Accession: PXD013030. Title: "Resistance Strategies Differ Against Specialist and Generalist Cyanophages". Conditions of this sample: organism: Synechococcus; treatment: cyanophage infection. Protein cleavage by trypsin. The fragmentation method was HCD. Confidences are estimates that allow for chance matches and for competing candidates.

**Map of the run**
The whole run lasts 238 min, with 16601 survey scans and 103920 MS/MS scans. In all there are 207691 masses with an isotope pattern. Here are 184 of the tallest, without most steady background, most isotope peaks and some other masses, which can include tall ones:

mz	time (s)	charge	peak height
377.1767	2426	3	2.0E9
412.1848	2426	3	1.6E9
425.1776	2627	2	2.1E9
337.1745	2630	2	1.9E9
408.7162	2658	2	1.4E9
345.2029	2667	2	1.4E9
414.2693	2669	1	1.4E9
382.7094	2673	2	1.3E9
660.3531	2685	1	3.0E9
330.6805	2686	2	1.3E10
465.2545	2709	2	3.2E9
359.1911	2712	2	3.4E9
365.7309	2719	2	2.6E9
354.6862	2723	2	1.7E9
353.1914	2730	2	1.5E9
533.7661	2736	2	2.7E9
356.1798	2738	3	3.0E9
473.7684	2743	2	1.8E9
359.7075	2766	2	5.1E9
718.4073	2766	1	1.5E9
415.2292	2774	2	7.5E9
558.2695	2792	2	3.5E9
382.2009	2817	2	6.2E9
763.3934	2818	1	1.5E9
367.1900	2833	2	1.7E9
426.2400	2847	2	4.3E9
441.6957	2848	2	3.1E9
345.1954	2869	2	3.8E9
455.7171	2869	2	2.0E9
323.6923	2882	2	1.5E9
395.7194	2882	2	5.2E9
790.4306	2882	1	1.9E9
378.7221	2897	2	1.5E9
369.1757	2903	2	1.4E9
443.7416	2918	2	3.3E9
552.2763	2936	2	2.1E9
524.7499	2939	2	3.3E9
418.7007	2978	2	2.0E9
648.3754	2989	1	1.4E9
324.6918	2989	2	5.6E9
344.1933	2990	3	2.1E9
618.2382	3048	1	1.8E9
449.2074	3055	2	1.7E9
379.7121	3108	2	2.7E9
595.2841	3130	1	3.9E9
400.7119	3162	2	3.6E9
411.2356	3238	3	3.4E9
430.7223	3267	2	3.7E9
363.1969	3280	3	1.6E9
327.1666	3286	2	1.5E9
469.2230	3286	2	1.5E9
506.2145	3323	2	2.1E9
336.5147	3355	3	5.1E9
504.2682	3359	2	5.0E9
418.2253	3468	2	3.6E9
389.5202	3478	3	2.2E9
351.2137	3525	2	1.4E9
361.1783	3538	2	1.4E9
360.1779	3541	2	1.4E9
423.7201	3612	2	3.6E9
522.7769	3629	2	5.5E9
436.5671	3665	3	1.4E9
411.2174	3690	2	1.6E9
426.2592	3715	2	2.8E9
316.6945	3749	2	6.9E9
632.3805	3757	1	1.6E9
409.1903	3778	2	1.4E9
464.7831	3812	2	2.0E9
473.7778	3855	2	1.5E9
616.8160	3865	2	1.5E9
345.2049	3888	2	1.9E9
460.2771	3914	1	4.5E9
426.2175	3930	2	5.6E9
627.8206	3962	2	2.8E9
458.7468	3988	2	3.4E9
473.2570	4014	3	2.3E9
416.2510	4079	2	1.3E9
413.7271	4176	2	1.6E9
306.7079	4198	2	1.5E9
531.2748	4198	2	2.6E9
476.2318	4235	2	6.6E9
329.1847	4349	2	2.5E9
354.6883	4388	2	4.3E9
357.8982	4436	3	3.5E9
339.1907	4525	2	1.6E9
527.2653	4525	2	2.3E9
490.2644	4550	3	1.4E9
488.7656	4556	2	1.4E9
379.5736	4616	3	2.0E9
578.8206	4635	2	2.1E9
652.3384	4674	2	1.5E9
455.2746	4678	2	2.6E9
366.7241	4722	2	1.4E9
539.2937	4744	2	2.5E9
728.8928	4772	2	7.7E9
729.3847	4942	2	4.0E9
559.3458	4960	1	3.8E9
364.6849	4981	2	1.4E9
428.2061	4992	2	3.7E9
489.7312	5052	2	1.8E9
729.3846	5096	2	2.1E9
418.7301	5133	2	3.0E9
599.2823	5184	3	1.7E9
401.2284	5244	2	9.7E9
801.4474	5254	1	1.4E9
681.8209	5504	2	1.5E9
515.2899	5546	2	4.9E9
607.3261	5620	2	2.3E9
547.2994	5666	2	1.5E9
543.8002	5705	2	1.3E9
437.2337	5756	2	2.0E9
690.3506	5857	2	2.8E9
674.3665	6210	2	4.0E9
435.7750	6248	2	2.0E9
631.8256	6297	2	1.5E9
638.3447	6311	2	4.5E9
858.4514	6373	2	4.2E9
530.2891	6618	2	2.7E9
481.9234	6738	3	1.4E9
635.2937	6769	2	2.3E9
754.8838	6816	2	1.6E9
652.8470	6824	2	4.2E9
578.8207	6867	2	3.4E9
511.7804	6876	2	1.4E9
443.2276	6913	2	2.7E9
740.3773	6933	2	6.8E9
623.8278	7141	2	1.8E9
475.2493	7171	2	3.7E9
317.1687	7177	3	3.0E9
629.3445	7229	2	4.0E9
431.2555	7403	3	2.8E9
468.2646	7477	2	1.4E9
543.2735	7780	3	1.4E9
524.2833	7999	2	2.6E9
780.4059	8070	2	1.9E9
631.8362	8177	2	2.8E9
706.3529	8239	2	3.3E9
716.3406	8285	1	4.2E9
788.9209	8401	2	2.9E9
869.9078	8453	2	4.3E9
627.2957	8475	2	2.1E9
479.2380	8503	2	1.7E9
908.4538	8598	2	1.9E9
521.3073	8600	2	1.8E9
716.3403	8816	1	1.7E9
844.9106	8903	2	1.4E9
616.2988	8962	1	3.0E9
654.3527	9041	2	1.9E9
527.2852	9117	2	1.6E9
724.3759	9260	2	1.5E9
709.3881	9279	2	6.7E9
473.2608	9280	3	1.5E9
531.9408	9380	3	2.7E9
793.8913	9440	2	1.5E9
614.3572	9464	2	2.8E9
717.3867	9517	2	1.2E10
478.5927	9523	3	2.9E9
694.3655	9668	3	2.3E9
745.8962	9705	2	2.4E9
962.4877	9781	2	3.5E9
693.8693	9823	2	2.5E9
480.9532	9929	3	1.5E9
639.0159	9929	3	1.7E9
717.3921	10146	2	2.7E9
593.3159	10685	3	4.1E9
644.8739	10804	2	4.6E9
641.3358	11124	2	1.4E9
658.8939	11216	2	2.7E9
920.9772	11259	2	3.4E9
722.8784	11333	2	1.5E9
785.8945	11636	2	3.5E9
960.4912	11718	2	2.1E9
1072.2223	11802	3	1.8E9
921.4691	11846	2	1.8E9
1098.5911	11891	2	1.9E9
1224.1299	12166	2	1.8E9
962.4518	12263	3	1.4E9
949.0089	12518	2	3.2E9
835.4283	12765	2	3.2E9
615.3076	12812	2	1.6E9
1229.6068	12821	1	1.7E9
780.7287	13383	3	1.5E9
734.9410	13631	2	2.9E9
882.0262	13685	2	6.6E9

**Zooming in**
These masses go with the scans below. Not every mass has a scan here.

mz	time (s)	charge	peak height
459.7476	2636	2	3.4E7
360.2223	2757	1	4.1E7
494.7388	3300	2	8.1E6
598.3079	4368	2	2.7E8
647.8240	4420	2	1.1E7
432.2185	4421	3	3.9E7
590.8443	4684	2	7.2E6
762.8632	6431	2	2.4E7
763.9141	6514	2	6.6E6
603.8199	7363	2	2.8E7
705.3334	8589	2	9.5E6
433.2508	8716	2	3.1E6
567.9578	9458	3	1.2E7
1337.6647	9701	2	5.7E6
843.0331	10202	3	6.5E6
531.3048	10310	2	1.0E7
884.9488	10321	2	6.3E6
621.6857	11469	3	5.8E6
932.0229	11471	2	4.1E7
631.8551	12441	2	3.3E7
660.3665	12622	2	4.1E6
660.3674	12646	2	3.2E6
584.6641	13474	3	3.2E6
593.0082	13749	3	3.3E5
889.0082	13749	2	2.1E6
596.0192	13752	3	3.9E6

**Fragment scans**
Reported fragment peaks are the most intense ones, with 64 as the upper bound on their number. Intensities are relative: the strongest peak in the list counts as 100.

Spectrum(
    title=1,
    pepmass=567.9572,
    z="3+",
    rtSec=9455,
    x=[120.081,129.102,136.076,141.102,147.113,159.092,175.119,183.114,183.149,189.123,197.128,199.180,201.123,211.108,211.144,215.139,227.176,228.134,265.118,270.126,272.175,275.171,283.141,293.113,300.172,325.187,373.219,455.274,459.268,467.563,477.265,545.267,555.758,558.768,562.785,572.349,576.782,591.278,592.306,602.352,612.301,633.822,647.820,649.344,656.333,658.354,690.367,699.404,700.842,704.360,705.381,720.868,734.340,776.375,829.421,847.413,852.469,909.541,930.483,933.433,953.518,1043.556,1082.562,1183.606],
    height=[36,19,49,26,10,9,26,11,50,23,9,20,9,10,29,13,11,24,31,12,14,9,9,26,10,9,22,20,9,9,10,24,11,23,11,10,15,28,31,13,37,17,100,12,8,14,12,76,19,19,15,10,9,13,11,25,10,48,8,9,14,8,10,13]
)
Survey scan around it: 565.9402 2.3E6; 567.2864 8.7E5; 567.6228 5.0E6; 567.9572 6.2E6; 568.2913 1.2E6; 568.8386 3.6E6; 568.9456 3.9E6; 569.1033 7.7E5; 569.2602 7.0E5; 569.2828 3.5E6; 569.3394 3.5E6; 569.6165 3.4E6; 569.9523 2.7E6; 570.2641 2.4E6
Leading candidate: unidentified

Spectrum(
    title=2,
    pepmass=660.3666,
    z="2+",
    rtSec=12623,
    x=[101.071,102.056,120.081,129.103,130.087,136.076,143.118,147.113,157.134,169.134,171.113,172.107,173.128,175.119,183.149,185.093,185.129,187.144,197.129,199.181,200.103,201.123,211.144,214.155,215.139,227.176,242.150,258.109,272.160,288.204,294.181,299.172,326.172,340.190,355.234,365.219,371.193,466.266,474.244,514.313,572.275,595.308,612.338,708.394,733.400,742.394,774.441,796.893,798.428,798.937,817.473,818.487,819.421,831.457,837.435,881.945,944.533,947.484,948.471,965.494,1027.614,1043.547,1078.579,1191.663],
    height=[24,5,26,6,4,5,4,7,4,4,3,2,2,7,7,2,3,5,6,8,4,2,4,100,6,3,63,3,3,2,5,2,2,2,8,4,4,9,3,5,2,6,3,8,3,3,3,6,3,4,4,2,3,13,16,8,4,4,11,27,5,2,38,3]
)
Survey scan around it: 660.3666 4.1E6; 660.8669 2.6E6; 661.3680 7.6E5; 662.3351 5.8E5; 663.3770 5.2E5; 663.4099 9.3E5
Leading candidate: (+57.02)-ALIQELETAFK, probability 80%
Assigned peaks:
- 214.155: a2
- 242.150: b2
- 1078.579: y9
- 965.494: y8
- 120.081: imm. F
- 101.071: a1
- 837.435: y7
- 948.471: y8-NH3
- 466.266: y4
- 708.394: y6
- 355.234: b3
- 199.181: int(LI-CO)
- 147.113: y1
- 595.308: y5
- 129.103: y1-H2O
- 294.181: y2
- 102.056: imm. E
- 371.193: int(IQE)
- 947.484: y8-H2O
- 130.087: y1-NH3
- 365.219: y3
- 258.109: int(QE)
- 474.244: y8-H2O++
- 227.176: int(LI)
- 612.338: b5
- 1191.663: y10
- 819.421: y7-H2O

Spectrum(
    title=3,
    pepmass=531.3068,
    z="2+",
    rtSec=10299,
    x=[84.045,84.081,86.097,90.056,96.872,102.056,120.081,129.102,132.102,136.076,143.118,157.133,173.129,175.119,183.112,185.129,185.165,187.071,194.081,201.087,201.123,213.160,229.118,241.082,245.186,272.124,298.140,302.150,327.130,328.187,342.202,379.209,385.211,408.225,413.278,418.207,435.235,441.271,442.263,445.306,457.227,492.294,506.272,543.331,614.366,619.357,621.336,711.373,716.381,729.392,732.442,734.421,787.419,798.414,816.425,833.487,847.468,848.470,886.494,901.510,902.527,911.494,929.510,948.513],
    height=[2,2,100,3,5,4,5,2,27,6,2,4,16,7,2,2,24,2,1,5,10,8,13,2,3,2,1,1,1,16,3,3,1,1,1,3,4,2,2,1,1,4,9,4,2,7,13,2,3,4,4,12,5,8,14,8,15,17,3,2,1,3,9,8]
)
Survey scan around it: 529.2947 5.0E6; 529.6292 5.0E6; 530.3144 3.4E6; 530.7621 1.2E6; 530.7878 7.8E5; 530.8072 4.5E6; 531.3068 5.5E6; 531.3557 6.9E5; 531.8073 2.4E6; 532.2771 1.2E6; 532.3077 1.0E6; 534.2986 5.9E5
Leading candidate: IDVIEIGFR, probability 90%
Assigned peaks:
- 86.097: imm. L/I
- 328.187: b3
- 621.336: y5
- 229.118: b2
- 734.421: y6
- 201.123: a2
- 833.487: y7
- 948.513: y8
- 175.119: y1
- 120.081: imm. F
- 492.294: y4
- 102.056: imm. E
- 379.209: y3
- 342.202: int(VIE)
- 441.271: b4
- 84.045: imm. E-H2O
- 413.278: a4
- 457.227: int(DVIE)
Another precursor seems to contribute: VIDLLAPYR, 2+, precursor 530.31. Ions: b2 213.160, y3 435.235, y4 506.272, y5 619.357, y6 732.442, y7 847.468

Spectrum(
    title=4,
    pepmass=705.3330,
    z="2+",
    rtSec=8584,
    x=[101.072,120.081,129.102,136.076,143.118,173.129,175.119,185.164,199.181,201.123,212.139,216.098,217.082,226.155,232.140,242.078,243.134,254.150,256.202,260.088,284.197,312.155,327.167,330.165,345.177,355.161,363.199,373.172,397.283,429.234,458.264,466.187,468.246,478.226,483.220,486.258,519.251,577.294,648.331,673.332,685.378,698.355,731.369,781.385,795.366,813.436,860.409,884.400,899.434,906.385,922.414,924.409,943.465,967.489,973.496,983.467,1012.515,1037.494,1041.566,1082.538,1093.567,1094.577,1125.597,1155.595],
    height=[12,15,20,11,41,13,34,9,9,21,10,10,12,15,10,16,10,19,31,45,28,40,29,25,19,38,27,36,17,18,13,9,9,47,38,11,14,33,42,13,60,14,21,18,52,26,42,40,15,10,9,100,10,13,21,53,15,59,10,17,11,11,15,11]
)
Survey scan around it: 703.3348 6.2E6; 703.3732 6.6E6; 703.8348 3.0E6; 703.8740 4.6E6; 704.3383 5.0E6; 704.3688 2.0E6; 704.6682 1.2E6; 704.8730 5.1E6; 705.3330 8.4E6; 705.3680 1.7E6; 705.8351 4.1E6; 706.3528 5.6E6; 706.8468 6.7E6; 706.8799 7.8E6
Leading candidate: GDSLLEM(+15.99)AVDTSR, probability 99%
Assigned peaks:
- 924.409: y8
- 1037.494: y9
- 983.467: b10-CH4SO
- 795.366: y7
- 478.226: y4
- 260.088: b3
- 648.331: y6
- 860.409: y8-CH4SO
- 355.161: b4-H2O
- 373.172: b4
- 175.119: y1
- 577.294: y5
- 363.199: y3
- 731.369: y7-CH4SO
- 973.496: y9-CH4SO
- 345.177: a4
- 429.234: int(DSLL)
- 242.078: b3-H2O
- 519.251: y9++
- 673.332: precursor-CH4SO++
- 458.264: a5
- 486.258: b5
- 468.246: b5-H2O

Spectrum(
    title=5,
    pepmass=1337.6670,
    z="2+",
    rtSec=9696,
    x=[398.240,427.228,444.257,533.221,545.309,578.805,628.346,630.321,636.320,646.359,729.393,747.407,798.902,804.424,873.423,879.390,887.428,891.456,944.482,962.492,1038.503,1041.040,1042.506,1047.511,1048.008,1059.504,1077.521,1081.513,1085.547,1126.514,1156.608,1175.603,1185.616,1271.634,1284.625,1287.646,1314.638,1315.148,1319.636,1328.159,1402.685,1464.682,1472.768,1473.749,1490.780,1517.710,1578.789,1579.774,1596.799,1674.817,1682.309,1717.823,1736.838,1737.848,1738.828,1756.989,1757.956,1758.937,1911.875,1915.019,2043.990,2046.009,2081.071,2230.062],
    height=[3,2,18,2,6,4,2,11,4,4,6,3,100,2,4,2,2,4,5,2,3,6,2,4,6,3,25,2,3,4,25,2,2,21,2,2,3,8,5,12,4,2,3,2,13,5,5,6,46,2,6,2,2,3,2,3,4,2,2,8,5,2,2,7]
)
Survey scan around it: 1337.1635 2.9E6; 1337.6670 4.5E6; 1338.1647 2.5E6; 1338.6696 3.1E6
Leading candidate: VVQAFTTGSADPLDDLRQEGEPTAR via the M+1 peak, probability 99%
Assigned peaks:
- 798.902: y14++
- 1596.799: y14
- 1156.608: y10
- 1077.521: b11
- 1271.634: y11
- 444.257: y4
- 1328.159: precursor-H2O++
- 630.321: y6
- 2230.062: b21
- 1579.774: y14-NH3
- 729.393: b7-H2O
- 545.309: b5
- 2043.990: b19
- 944.482: b10-H2O
- 1517.710: b15
- 1578.789: y14-H2O
- 891.456: b9
- 1402.685: b14
- 646.359: b6
- 1059.504: b11-H2O
- 747.407: b7
- 398.240: b4
- 962.492: b10
- 887.428: y8
- 427.228: y4-NH3
- 804.424: b8
- 628.346: b6-H2O
- 1042.506: b20-NH3++

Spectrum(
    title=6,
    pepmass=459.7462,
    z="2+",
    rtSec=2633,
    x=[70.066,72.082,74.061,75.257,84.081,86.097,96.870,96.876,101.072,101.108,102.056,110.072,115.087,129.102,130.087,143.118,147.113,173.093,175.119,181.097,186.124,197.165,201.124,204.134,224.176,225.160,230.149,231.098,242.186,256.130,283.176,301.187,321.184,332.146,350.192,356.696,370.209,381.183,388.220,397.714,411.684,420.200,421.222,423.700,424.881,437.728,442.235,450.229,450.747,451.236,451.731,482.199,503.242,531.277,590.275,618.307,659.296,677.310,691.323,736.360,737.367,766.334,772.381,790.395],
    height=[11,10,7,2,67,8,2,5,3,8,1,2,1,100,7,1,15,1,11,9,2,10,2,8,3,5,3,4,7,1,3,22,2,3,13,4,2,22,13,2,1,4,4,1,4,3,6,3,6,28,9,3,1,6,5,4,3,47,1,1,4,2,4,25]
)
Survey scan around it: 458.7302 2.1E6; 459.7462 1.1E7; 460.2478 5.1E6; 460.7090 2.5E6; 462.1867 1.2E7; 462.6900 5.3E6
Leading candidate: KLSSDSPGK, probability 90%
Assigned peaks:
- 129.102: y1-H2O
- 84.081: imm. K-NH3
- 677.310: y7
- 451.236: precursor-NH3++
- 790.395: y8
- 301.187: y3
- 147.113: y1
- 388.220: y4
- 70.066: imm. P
- 86.097: imm. L/I
- 204.134: y2
- 101.108: a1
- 242.186: b2
- 130.087: y1-NH3
- 531.277: b5
- 450.747: precursor-H2O++
- 225.160: b2-NH3
- 590.275: y6
- 618.307: b6
- 772.381: b8
- 224.176: b2-H2O
- 659.296: y7-H2O
- 283.176: y3-H2O
- 201.124: int(LS)
- 370.209: y4-H2O
- 186.124: y2-H2O
- 503.242: y5

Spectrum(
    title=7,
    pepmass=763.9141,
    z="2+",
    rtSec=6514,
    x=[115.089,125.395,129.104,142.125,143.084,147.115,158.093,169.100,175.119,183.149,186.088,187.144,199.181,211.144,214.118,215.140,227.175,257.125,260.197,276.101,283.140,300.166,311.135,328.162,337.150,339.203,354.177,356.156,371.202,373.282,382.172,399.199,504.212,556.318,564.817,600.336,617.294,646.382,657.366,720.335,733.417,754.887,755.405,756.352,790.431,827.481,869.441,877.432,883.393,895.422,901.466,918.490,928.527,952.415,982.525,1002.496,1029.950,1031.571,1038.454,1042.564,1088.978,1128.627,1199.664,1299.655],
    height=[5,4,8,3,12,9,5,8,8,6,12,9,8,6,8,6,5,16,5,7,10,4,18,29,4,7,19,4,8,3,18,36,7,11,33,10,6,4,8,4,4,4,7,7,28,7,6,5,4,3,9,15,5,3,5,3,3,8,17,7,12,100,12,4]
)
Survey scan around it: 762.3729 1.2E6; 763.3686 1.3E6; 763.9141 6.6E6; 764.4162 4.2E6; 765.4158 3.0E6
Leading candidate: AAANAPIQGSSADIIK, probability 99%
Assigned peaks:
- 1128.627: y11
- 399.199: b5
- 564.817: y11++
- 328.162: b4
- 790.431: y8
- 354.177: int(ANAP)
- 382.172: b5-NH3
- 311.135: b4-NH3
- 257.125: int(AAN)
- 918.490: y9
- 1199.664: y12
- 143.084: b2
- 186.088: int(AN)
- 283.140: int(NAP)
- 600.336: y12++
- 901.466: y9-NH3
- 147.115: y1
- 214.118: b3
- 371.202: a5
- 1031.571: y10
- 339.203: int(PIQ)
- 755.405: precursor-NH3++
- 211.144: int(PI)
- 183.149: int(PI-CO)
- 260.197: y2
- 115.089: a2
- 158.093: int(AN-CO)
- 300.166: a4
- 646.382: y6
- 733.417: y7
- 373.282: y3
Another precursor seems to contribute: LIEQNTGLTPQGVR, 2+, precursor 763.42. Ions: y1 175.119, b2 227.175, y5 556.318, y6 657.366, y9 928.527, y10 1042.564

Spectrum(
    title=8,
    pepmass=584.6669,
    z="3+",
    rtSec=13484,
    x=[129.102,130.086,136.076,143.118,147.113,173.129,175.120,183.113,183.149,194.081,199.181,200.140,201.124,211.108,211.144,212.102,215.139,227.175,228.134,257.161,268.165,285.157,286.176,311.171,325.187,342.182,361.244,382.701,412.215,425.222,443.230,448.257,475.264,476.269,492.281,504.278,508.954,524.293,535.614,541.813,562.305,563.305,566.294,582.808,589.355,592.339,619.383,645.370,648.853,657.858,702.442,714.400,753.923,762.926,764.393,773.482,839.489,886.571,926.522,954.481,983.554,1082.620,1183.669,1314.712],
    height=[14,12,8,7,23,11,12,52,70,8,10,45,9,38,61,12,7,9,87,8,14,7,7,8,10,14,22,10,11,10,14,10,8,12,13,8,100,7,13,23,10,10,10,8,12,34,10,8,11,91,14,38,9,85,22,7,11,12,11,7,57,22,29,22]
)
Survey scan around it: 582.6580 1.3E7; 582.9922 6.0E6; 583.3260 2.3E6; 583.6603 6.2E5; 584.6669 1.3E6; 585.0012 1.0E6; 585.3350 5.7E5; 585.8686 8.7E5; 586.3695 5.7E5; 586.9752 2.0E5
Leading candidate: LNPLMTVGSHLLDTLK, probability 90%
Assigned peaks:
- 508.954: y14+++
- 657.858: y12++
- 228.134: b2
- 762.926: y14++
- 183.149: int(PL-CO)
- 211.144: int(PL)
- 983.554: y9
- 183.113: int(TV-H2O)
- 200.140: a2
- 714.400: y13++
- 211.108: b2-NH3
- 592.339: y11++
- 1183.669: y11
- 541.813: y10++
- 147.113: y1
- 361.244: y3
- 1082.620: y10
- 1314.712: y12
- 702.442: y6
- 129.102: y1-H2O
- 342.182: int(PLM)
- 443.230: int(PLMT)
- 492.281: y9++
- 212.102: int(NP)
- 130.086: y1-NH3
- 589.355: y5
- 476.269: y4
- 648.853: y12-H2O++
- 173.129: int(TV-CO)
- 926.522: y8
- 325.187: b3
- 199.181: int(LL-CO)
- 227.175: int(LL)
- 753.923: y14-H2O++
- 201.124: int(TV)
- 286.176: y5-H2O++
- 215.139: int(TL)

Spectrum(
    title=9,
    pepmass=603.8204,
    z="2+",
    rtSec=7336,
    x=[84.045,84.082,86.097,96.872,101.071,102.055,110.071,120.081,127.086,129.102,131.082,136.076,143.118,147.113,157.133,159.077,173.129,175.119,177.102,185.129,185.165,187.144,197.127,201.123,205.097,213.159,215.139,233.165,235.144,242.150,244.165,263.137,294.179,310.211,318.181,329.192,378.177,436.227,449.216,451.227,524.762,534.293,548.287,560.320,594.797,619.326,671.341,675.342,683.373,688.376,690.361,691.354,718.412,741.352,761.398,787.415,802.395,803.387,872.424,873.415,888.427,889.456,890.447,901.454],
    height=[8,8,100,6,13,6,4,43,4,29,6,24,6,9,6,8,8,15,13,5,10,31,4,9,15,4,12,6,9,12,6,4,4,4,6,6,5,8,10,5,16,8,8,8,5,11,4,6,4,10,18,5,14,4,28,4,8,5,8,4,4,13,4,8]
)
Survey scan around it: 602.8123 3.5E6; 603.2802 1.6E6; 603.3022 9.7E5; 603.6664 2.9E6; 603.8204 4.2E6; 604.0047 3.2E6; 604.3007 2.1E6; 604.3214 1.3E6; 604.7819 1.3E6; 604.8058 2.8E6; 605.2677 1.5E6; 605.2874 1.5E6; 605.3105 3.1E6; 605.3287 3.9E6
Leading candidate: GFIQAAAVAC(+57.02)AK, probability 99%
Assigned peaks:
- 86.097: imm. L/I
- 120.081: imm. F
- 129.102: y1-H2O
- 761.398: y8
- 690.361: y7
- 205.097: b2
- 101.071: imm. Q
- 889.456: y9
- 177.102: a2
- 242.150: int(IQ)
- 619.326: y6
- 449.216: y4
- 201.123: y2-NH3
- 147.113: y1
- 548.287: y5
- 84.045: imm. Q-NH3
- 872.424: y9-NH3
- 84.082: imm. K-NH3
- 318.181: b3
- 378.177: y3

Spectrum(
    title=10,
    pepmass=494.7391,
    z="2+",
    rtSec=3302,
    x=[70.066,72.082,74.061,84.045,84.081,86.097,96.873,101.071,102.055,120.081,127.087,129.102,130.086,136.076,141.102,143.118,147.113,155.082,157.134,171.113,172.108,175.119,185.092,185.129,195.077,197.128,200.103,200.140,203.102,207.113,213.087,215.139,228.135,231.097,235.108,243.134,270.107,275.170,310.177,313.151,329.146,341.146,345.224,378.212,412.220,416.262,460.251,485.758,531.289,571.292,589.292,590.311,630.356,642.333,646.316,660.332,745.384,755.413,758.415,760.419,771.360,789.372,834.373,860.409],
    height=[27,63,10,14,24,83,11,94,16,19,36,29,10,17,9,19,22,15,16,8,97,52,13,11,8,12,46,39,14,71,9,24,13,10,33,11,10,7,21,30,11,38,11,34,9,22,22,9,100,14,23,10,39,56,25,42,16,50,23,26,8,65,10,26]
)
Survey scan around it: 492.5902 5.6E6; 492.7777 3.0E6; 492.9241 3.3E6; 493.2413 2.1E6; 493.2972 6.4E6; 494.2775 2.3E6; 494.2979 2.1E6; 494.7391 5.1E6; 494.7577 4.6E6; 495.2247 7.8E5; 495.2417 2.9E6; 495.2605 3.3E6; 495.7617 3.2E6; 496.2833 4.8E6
Leading candidate: (+57.02)-AAEAEGLDR, probability 85%
Assigned peaks:
- 172.108: a2
- 101.071: a1
- 86.097: imm. L/I
- 789.372: y7
- 175.119: y1
- 200.103: b2
- 660.332: y6
- 860.409: y8
- 589.292: y5
- 460.251: y4
- 102.055: imm. E
- 84.045: imm. E-H2O
- 329.146: b3
- 771.360: y7-H2O

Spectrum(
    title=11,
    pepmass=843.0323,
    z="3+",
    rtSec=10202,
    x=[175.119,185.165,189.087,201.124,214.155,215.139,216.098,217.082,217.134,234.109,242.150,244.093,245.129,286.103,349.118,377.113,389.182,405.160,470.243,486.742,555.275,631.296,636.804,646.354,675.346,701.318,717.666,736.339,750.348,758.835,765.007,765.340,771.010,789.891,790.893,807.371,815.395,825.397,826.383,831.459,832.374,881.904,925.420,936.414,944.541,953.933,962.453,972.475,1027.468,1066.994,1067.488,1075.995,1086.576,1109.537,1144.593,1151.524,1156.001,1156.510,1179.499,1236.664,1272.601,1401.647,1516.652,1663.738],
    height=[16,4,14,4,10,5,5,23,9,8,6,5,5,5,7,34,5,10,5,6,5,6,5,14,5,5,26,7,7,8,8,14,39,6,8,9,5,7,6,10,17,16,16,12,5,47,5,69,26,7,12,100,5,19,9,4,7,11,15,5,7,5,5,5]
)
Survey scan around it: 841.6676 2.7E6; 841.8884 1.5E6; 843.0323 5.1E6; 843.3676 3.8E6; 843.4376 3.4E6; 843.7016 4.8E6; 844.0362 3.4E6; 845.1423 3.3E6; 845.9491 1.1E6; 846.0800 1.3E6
Leading candidate: SEC(+57.02)PFGSVFDEYHPNDSAALER, probability 99%
Assigned peaks:
- 1075.995: y19++
- 972.475: y9
- 953.933: y17++
- 771.010: y20+++
- 377.113: b3
- 1027.468: y18++
- 717.666: y19+++
- 217.082: b2
- 1109.537: y10
- 832.374: y14++
- 881.904: y15++
- 925.420: y16++
- 175.119: y1
- 646.354: y6
- 189.087: a2
- 1067.488: y19-NH3++
- 1156.510: y20++ M+1
- 405.160: int(C(+57.02)PF)
- 217.134: int(PF-CO)
- 758.835: y13++
- 1272.601: y11
- 1066.994: y19-H2O++
- 349.118: a3
- 1156.001: y20++
- 486.742: y9++
- 1663.738: y14
- 1401.647: y12
- 636.804: y11++
- 701.318: y12++
- 245.129: int(PF)
- 389.182: int(PFGS)
- 555.275: y10++

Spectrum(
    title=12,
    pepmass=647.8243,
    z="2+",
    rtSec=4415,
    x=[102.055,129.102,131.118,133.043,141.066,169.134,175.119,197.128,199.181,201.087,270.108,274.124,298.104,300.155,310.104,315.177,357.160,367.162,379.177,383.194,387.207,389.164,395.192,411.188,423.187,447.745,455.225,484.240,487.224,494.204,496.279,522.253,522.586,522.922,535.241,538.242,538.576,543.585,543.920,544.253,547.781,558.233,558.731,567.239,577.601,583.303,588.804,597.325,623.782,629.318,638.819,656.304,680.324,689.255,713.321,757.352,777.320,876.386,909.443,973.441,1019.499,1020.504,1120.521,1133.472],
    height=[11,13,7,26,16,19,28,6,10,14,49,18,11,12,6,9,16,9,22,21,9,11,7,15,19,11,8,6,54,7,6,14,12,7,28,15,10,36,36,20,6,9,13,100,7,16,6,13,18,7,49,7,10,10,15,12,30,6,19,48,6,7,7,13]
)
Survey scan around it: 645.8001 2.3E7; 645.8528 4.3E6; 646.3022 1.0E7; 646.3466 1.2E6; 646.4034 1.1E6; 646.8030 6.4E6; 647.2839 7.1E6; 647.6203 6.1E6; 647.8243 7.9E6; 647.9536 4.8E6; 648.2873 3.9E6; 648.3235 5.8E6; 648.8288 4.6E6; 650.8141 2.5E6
Leading candidate: EAAEYASEIRR, probability 90%
Assigned peaks:
- 638.819: precursor-H2O++
- 175.119: y1
- 583.303: y10++
- 201.087: b2
- 447.745: y7++
- 102.055: a1
- 1120.521: b10
- 547.781: y9++

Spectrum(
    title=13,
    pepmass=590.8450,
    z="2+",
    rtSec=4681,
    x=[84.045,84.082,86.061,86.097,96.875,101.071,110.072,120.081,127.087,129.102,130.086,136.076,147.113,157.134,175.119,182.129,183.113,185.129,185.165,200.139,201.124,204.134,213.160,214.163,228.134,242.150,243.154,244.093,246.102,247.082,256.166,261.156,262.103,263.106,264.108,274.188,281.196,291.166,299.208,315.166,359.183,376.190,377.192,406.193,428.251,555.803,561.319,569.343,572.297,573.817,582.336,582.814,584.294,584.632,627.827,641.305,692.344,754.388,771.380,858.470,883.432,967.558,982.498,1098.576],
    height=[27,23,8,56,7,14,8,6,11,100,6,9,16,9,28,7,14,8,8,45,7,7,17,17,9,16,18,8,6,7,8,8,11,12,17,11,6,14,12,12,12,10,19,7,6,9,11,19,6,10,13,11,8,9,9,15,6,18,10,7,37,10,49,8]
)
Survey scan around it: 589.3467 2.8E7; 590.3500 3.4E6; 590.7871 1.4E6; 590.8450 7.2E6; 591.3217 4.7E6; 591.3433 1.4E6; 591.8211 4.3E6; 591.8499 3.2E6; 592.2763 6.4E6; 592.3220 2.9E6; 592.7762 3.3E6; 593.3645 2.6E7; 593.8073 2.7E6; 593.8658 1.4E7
Leading candidate: no peptide assigned

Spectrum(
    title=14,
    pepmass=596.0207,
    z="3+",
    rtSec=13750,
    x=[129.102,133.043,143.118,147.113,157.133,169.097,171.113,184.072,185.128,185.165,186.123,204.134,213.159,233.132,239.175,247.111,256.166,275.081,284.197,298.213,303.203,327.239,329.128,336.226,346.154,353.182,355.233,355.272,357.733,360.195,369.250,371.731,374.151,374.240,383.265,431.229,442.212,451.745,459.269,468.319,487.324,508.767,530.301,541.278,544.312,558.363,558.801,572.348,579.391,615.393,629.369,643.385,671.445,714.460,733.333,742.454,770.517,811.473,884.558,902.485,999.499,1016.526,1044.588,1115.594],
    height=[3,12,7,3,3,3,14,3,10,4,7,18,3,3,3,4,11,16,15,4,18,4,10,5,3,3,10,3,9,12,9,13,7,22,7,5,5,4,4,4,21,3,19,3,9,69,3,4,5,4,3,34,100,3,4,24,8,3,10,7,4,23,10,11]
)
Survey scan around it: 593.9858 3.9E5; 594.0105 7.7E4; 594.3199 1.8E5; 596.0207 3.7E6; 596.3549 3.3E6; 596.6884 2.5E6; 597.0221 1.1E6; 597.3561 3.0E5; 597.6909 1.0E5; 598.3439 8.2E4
Leading candidate: VALVM(+15.99)IVC(+57.02)NVIAIAVGK, probability 90%
Assigned peaks:
- 671.445: y7
- 558.363: y6
- 643.385: b6
- 742.454: b7
- 1016.526: b9
- 374.240: y4
- 487.324: y5
- 530.301: b5
- 204.134: y2
- 303.203: y3
- 275.081: int(C(+57.02)N)
- 284.197: b3
- 171.113: b2
- 133.043: imm. C(cam)
- 360.195: int(LVM(+15.99))
- 256.166: int(AIA)
- 1115.594: b10
- 185.128: int(AL)
- 884.558: y9
- 355.233: int(AIAV)
- 1044.588: y10
- 369.250: int(IAIA)
- 770.517: y8
- 143.118: a2
- 902.485: b8
- 383.265: b4
- 374.151: int(VC(+57.02)N)
- 186.123: y2-H2O
- 336.226: y7++
- 579.391: b6-CH4SO
- 247.111: int(VM(+15.99))
- 615.393: a6
- 999.499: b9-NH3
- 185.165: int(LV-CO)
- 298.213: int(IAI)
- 213.159: int(LV)
- 147.113: y1
- 157.133: int(AL-CO)
- 129.102: y1-H2O
- 355.272: a4
- 714.460: a7

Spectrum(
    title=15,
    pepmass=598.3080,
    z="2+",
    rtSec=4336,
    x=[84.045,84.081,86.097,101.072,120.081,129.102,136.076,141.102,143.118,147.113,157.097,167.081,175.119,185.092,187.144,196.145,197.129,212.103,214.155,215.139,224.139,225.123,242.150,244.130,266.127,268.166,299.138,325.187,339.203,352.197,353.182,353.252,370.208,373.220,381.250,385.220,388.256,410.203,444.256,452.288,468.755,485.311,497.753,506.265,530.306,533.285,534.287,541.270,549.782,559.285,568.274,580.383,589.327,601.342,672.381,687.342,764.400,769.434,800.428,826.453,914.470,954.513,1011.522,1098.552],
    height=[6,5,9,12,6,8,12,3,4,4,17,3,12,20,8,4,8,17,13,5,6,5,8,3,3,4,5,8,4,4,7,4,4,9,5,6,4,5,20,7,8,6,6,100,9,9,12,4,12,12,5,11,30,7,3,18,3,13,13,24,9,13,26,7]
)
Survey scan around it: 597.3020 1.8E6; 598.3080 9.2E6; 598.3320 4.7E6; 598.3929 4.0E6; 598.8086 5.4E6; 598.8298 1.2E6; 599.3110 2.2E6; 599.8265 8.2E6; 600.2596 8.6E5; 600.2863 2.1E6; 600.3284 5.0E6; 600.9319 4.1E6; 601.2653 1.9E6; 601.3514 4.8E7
Leading candidate: PSPNLQDAPTR, probability 99%
Assigned peaks:
- 506.265: y9++
- 1011.522: y9
- 444.256: y4
- 185.092: b2
- 687.342: y6
- 157.097: a2
- 212.103: int(PN)
- 800.428: y7
- 214.155: int(LQ-CO)
- 559.285: y5
- 549.782: y10++
- 101.072: imm. Q
- 175.119: y1
- 86.097: imm. L/I
- 373.220: y3
- 914.470: y8
- 242.150: int(LQ)
- 325.187: int(PNL)
- 1098.552: y10
- 497.753: y9-NH3++
- 84.045: imm. Q-NH3
- 568.274: int(PNLQD)
- 541.270: y5-H2O
- 167.081: b2-H2O

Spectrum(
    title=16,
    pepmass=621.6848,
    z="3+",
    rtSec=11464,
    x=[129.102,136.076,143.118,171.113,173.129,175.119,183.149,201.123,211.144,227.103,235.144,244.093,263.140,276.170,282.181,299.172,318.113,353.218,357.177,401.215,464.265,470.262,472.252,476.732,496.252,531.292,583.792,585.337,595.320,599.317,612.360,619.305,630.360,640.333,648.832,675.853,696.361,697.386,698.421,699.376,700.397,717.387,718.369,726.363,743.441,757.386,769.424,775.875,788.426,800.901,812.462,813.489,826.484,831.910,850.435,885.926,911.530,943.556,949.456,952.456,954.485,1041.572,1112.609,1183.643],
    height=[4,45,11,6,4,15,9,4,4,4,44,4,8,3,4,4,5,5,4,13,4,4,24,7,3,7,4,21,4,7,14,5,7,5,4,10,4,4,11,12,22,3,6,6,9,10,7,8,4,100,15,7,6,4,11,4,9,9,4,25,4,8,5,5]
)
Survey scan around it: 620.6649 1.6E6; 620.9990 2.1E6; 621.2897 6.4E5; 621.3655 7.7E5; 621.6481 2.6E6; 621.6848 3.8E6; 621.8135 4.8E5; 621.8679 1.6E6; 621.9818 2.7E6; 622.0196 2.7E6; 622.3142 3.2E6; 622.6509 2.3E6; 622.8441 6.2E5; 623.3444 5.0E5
Leading candidate: GLLDAPIAASGAQLIAPER, probability 99%
Assigned peaks:
- 472.252: y4
- 585.337: y5
- 175.119: y1
- 401.215: y3
- 143.118: a2
- 698.421: y6
- 1041.572: y10
- 171.113: b2
- 826.484: y7
- 1183.643: y12
- 353.218: int(APIA)
- 1112.609: y11
- 282.181: int(API)
- 470.262: b5

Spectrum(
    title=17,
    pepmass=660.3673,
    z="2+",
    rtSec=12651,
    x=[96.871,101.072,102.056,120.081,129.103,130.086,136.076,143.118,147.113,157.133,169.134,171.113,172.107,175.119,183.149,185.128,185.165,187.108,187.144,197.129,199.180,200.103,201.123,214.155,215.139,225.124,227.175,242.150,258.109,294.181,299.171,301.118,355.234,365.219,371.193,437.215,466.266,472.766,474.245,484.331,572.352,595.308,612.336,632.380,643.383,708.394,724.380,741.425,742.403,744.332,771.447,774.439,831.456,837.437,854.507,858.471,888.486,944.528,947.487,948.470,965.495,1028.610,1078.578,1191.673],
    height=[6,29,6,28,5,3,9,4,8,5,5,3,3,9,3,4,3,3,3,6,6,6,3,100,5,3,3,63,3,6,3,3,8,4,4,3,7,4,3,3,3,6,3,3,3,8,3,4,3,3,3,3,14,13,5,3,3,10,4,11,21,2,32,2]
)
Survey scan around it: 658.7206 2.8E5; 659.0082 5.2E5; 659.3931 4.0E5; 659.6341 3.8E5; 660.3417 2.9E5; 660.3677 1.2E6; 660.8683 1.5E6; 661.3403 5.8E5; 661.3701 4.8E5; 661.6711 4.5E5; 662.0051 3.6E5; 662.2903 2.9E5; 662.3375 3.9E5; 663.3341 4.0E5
Leading candidate: (+57.02)-ALIQELETAFK, probability 80%
Assigned peaks:
- 214.155: a2
- 242.150: b2
- 1078.578: y9
- 101.072: a1
- 120.081: imm. F
- 965.495: y8
- 837.437: y7
- 948.470: y8-NH3
- 147.113: y1
- 708.394: y6
- 355.234: b3
- 466.266: y4
- 199.180: int(LI-CO)
- 595.308: y5
- 102.056: imm. E
- 294.181: y2
- 129.103: y1-H2O
- 371.193: int(IQE)
- 365.219: y3
- 947.487: y8-H2O
- 227.175: int(LI)
- 130.086: y1-NH3
- 474.245: y8-H2O++
- 612.336: b5
- 258.109: int(QE)
- 1191.673: y10

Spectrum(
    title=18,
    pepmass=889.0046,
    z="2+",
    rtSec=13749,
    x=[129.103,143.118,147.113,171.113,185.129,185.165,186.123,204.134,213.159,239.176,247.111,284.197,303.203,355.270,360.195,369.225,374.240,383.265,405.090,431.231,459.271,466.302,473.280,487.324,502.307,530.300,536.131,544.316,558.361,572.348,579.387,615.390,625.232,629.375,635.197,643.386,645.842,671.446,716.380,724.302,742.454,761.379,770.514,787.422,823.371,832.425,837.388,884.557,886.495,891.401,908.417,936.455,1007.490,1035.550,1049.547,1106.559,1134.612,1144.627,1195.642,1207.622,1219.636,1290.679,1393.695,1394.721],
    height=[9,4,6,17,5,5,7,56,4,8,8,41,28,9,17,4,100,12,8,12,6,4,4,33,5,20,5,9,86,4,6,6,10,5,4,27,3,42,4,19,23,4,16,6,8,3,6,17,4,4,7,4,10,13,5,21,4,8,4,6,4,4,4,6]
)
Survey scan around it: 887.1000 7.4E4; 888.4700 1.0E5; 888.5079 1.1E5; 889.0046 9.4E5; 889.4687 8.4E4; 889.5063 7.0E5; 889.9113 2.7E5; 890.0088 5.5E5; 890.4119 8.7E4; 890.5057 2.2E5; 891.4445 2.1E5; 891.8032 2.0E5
Against scan 14, the neutral mass is about 9.05 Da lighter. Shared peaks include that scan's y2, y3, y4, y5, y6, y7, y8 and y9. Moved by the same mass: that scan's b9 to 1007.490, b10 to 1106.559, y10 to 1035.550.
Leading candidate: VALVM(+15.99)IVC(+47.98)NVIAIAVGK, probability 90%
Assigned peaks:
- 374.240: y4
- 558.361: y6
- 204.134: y2
- 671.446: y7
- 284.197: b3
- 487.324: y5
- 303.203: y3
- 643.386: b6
- 742.454: b7
- 1106.559: b10
- 530.300: b5
- 360.195: int(LVM(+15.99))
- 171.113: b2
- 884.557: y9
- 770.514: y8
- 1035.550: y10
- 383.265: b4
- 431.231: int(ALVM(+15.99))
- 1007.490: b9
- 355.270: a4
- 129.103: y1-H2O
- 247.111: int(VM(+15.99))
- 186.123: y2-H2O
- 579.387: b6-CH4SO
- 147.113: y1
- 615.390: a6
- 185.129: int(AL)
- 185.165: int(LV-CO)
- 502.307: a5
- 143.118: a2
- 213.159: int(LV)
- 1219.636: b11
- 473.280: int(LVM(+15.99)I)
- 1134.612: y11
- 466.302: b5-CH4SO
- 1290.679: b12

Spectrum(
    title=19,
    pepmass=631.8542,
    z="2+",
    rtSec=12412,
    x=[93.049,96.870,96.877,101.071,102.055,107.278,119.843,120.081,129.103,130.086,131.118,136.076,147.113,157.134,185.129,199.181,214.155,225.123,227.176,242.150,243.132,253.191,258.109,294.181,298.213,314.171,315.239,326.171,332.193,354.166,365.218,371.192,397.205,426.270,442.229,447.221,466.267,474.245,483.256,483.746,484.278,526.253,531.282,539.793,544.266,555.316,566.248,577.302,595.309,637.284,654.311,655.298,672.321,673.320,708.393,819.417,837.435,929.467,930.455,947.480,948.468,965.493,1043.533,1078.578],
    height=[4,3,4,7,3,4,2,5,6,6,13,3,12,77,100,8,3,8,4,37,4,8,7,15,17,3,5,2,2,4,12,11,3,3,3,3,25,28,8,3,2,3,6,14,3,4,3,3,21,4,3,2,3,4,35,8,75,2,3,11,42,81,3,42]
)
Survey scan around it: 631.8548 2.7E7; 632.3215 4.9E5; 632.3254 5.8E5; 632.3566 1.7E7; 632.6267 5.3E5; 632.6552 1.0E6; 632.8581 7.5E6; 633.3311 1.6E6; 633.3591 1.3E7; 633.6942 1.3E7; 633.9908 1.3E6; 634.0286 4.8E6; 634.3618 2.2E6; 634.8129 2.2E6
Leading candidate: ALIQELETAFK, probability 99%
Assigned peaks:
- 185.129: b2
- 965.493: y8
- 157.134: a2
- 837.435: y7
- 948.468: y8-NH3
- 1078.578: y9
- 242.150: int(IQ)
- 708.393: y6
- 474.245: y8-H2O++
- 466.267: y4
- 595.309: y5
- 298.213: b3
- 294.181: y2
- 539.793: y9++
- 147.113: y1
- 365.218: y3
- 371.192: int(IQE)
- 947.480: y8-H2O
- 225.123: int(EL-H2O)
- 819.417: y7-H2O
- 199.181: int(LI-CO)
- 483.256: y8++
- 258.109: int(QE)
- 101.071: imm. Q
- 531.282: y9-NH3++
- 130.086: y1-NH3
- 129.103: y1-H2O
- 120.081: imm. F
- 555.316: b5
- 227.176: int(LI)
- 243.132: int(EL)
- 426.270: b4
- 577.302: y5-H2O
- 214.155: int(IQ-CO)
- 102.055: imm. E
- 484.278: int(LIQE)

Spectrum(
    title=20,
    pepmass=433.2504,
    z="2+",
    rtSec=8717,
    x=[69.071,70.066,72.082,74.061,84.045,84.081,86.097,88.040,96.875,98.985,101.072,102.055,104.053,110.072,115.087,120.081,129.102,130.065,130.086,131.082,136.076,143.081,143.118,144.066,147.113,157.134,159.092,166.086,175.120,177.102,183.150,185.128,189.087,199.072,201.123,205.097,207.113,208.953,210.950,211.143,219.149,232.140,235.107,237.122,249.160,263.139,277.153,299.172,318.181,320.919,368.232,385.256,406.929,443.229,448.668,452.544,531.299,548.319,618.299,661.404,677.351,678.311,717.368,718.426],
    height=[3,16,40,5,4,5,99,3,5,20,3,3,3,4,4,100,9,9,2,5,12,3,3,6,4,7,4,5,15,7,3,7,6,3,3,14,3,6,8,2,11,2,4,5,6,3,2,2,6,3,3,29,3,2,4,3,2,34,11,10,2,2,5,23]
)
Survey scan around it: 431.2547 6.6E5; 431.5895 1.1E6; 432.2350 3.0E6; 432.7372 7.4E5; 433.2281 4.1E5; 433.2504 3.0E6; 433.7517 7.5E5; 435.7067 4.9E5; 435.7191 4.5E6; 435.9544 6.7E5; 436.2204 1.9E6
Leading candidate: FGIYPLR, probability 98%
Assigned peaks:
- 120.081: imm. F
- 86.097: imm. L/I
- 548.319: y4
- 385.256: y3
- 718.426: y6
- 70.066: imm. P
- 175.120: y1
- 205.097: b2
- 136.076: imm. Y
- 661.404: y5
- 177.102: a2
- 249.160: int(IY-CO)
- 318.181: b3
- 368.232: y3-NH3
- 183.150: int(PL-CO)
- 277.153: int(IY)
- 531.299: y4-NH3
- 211.143: int(PL)

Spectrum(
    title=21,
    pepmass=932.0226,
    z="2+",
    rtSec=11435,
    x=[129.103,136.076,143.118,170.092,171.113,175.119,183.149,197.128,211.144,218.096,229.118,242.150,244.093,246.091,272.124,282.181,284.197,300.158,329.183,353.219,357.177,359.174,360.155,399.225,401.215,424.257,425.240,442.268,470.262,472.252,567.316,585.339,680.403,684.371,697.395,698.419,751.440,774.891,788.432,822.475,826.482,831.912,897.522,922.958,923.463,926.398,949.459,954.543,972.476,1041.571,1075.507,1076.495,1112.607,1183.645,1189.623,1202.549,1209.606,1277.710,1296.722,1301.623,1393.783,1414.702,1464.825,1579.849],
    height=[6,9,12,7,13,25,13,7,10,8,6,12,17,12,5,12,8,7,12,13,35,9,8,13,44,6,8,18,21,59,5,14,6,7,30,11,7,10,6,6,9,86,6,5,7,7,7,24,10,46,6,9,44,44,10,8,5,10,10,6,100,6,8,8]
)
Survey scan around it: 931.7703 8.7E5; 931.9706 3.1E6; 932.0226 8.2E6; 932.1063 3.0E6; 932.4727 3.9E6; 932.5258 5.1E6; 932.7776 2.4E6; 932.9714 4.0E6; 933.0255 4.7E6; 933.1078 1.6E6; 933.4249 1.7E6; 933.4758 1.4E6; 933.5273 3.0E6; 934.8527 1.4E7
The same neutral mass as scan 16, in a different charge state and at about the same time. Recurring here: that scan's y3, y4, y5, y6, y7, y10, y11 and y12.
Leading candidate: GLLDAPIAASGAQLIAPER, probability 99%
Assigned peaks:
- 1393.783: y14
- 472.252: y4
- 1041.571: y10
- 1183.645: y12
- 1112.607: y11
- 401.215: y3
- 697.395: y14++
- 175.119: y1
- 954.543: y9
- 470.262: b5
- 442.268: a5
- 585.339: y5
- 183.149: int(PI-CO)
- 353.219: int(APIA)
- 399.225: b4
- 171.113: b2
- 282.181: int(API)
- 143.118: a2
- 242.150: int(QL)
- 698.419: y6
- 211.144: int(PI)
- 1296.722: y13
- 826.482: y7
- 284.197: b3
- 1464.825: y15
- 1579.849: y16
- 751.440: b8
- 300.158: int(LDA)
- 897.522: y8
- 680.403: b7
- 822.475: b9
- 229.118: int(LD)
- 567.316: b6

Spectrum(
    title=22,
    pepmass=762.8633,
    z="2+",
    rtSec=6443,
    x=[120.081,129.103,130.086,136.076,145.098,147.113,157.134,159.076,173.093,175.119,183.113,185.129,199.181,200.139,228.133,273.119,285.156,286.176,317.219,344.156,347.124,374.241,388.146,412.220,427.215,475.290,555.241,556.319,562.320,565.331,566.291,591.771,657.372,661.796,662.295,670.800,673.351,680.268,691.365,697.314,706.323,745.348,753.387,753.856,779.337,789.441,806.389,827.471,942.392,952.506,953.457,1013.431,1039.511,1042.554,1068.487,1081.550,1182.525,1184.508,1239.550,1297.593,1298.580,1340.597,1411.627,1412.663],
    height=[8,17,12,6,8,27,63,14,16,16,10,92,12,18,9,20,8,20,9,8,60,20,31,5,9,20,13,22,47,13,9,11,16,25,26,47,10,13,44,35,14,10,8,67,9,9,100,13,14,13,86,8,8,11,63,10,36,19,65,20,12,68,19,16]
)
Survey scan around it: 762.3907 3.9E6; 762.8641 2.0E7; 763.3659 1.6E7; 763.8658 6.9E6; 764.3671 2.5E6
Leading candidate: IATGNDFDESTGGLK, probability 99%
Assigned peaks:
- 806.389: y8
- 185.129: b2
- 953.457: y9
- 1340.597: y13
- 753.856: precursor-H2O++
- 1239.550: y12
- 157.134: a2
- 1068.487: y10
- 562.320: y6
- 670.800: y13++
- 691.365: y7
- 1182.525: y11
- 697.314: y14-H2O++
- 388.146: int(TGND)
- 147.113: y1
- 662.295: y13-NH3++
- 661.796: y13-H2O++
- 374.241: y4
- 475.290: y5
- 273.119: int(TGN)
- 286.176: b3
- 1411.627: y14
- 129.103: y1-H2O
- 173.093: int(AT)
- 159.076: int(TG)
- 706.323: y14++
- 555.241: b6-NH3
- 130.086: y1-NH3
- 591.771: y11++
- 673.351: y7-H2O
- 228.133: int(GGL)
- 317.219: y3
- 344.156: int(ATGN)
- 145.098: int(AT-CO)
- 120.081: imm. F

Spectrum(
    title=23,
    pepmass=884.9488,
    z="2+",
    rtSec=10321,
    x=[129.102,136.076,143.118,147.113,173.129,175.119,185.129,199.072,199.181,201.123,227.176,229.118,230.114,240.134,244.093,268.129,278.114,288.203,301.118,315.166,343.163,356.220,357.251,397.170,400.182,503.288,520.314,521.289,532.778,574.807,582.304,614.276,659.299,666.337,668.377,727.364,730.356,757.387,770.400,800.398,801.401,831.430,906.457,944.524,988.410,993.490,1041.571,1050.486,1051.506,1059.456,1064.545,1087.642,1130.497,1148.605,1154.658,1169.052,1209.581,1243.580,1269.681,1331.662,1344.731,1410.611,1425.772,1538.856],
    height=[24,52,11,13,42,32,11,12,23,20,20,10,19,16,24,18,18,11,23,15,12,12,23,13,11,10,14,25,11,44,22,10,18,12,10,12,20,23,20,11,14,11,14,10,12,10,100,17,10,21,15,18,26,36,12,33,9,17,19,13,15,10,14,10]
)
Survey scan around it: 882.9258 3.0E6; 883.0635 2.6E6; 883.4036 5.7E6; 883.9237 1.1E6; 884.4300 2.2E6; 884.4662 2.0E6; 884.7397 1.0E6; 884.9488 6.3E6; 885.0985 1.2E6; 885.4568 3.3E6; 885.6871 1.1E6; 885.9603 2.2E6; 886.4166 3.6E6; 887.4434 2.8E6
Leading candidate: VELALLAAEEAPEEER, probability 90%
Assigned peaks:
- 175.119: y1
- 1130.497: y10
- 1059.456: y9
- 201.123: a2
- 659.299: y5
- 1243.580: y11
- 988.410: y8
- 229.118: b2

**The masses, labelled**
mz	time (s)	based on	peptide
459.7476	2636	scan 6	KLSSDSPGK
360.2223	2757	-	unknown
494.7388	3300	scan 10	(+57.02)-AAEAEGLDR
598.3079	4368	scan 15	PSPNLQDAPTR
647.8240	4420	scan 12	EAAEYASEIRR
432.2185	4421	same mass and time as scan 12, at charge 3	EAAEYASEIRR
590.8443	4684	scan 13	unknown
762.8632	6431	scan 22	IATGNDFDESTGGLK
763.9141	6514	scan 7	AAANAPIQGSSADIIK
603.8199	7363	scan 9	GFIQAAAVAC(+57.02)AK
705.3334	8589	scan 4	GDSLLEM(+15.99)AVDTSR
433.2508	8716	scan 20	FGIYPLR
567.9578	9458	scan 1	unknown
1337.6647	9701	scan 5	VVQAFTTGSADPLDDLRQEGEPTAR via the M+1 peak
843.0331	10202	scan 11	SEC(+57.02)PFGSVFDEYHPNDSAALER
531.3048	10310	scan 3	IDVIEIGFR
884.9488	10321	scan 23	VELALLAAEEAPEEER
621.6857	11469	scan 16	GLLDAPIAASGAQLIAPER
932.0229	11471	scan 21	GLLDAPIAASGAQLIAPER
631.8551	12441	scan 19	ALIQELETAFK
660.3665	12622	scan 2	(+57.02)-ALIQELETAFK (uncertain)
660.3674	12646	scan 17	(+57.02)-ALIQELETAFK (uncertain)
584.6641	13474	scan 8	LNPLMTVGSHLLDTLK
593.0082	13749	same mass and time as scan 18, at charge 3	VALVM(+15.99)IVC(+47.98)NVIAIAVGK
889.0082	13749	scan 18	VALVM(+15.99)IVC(+47.98)NVIAIAVGK
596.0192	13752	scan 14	VALVM(+15.99)IVC(+57.02)NVIAIAVGK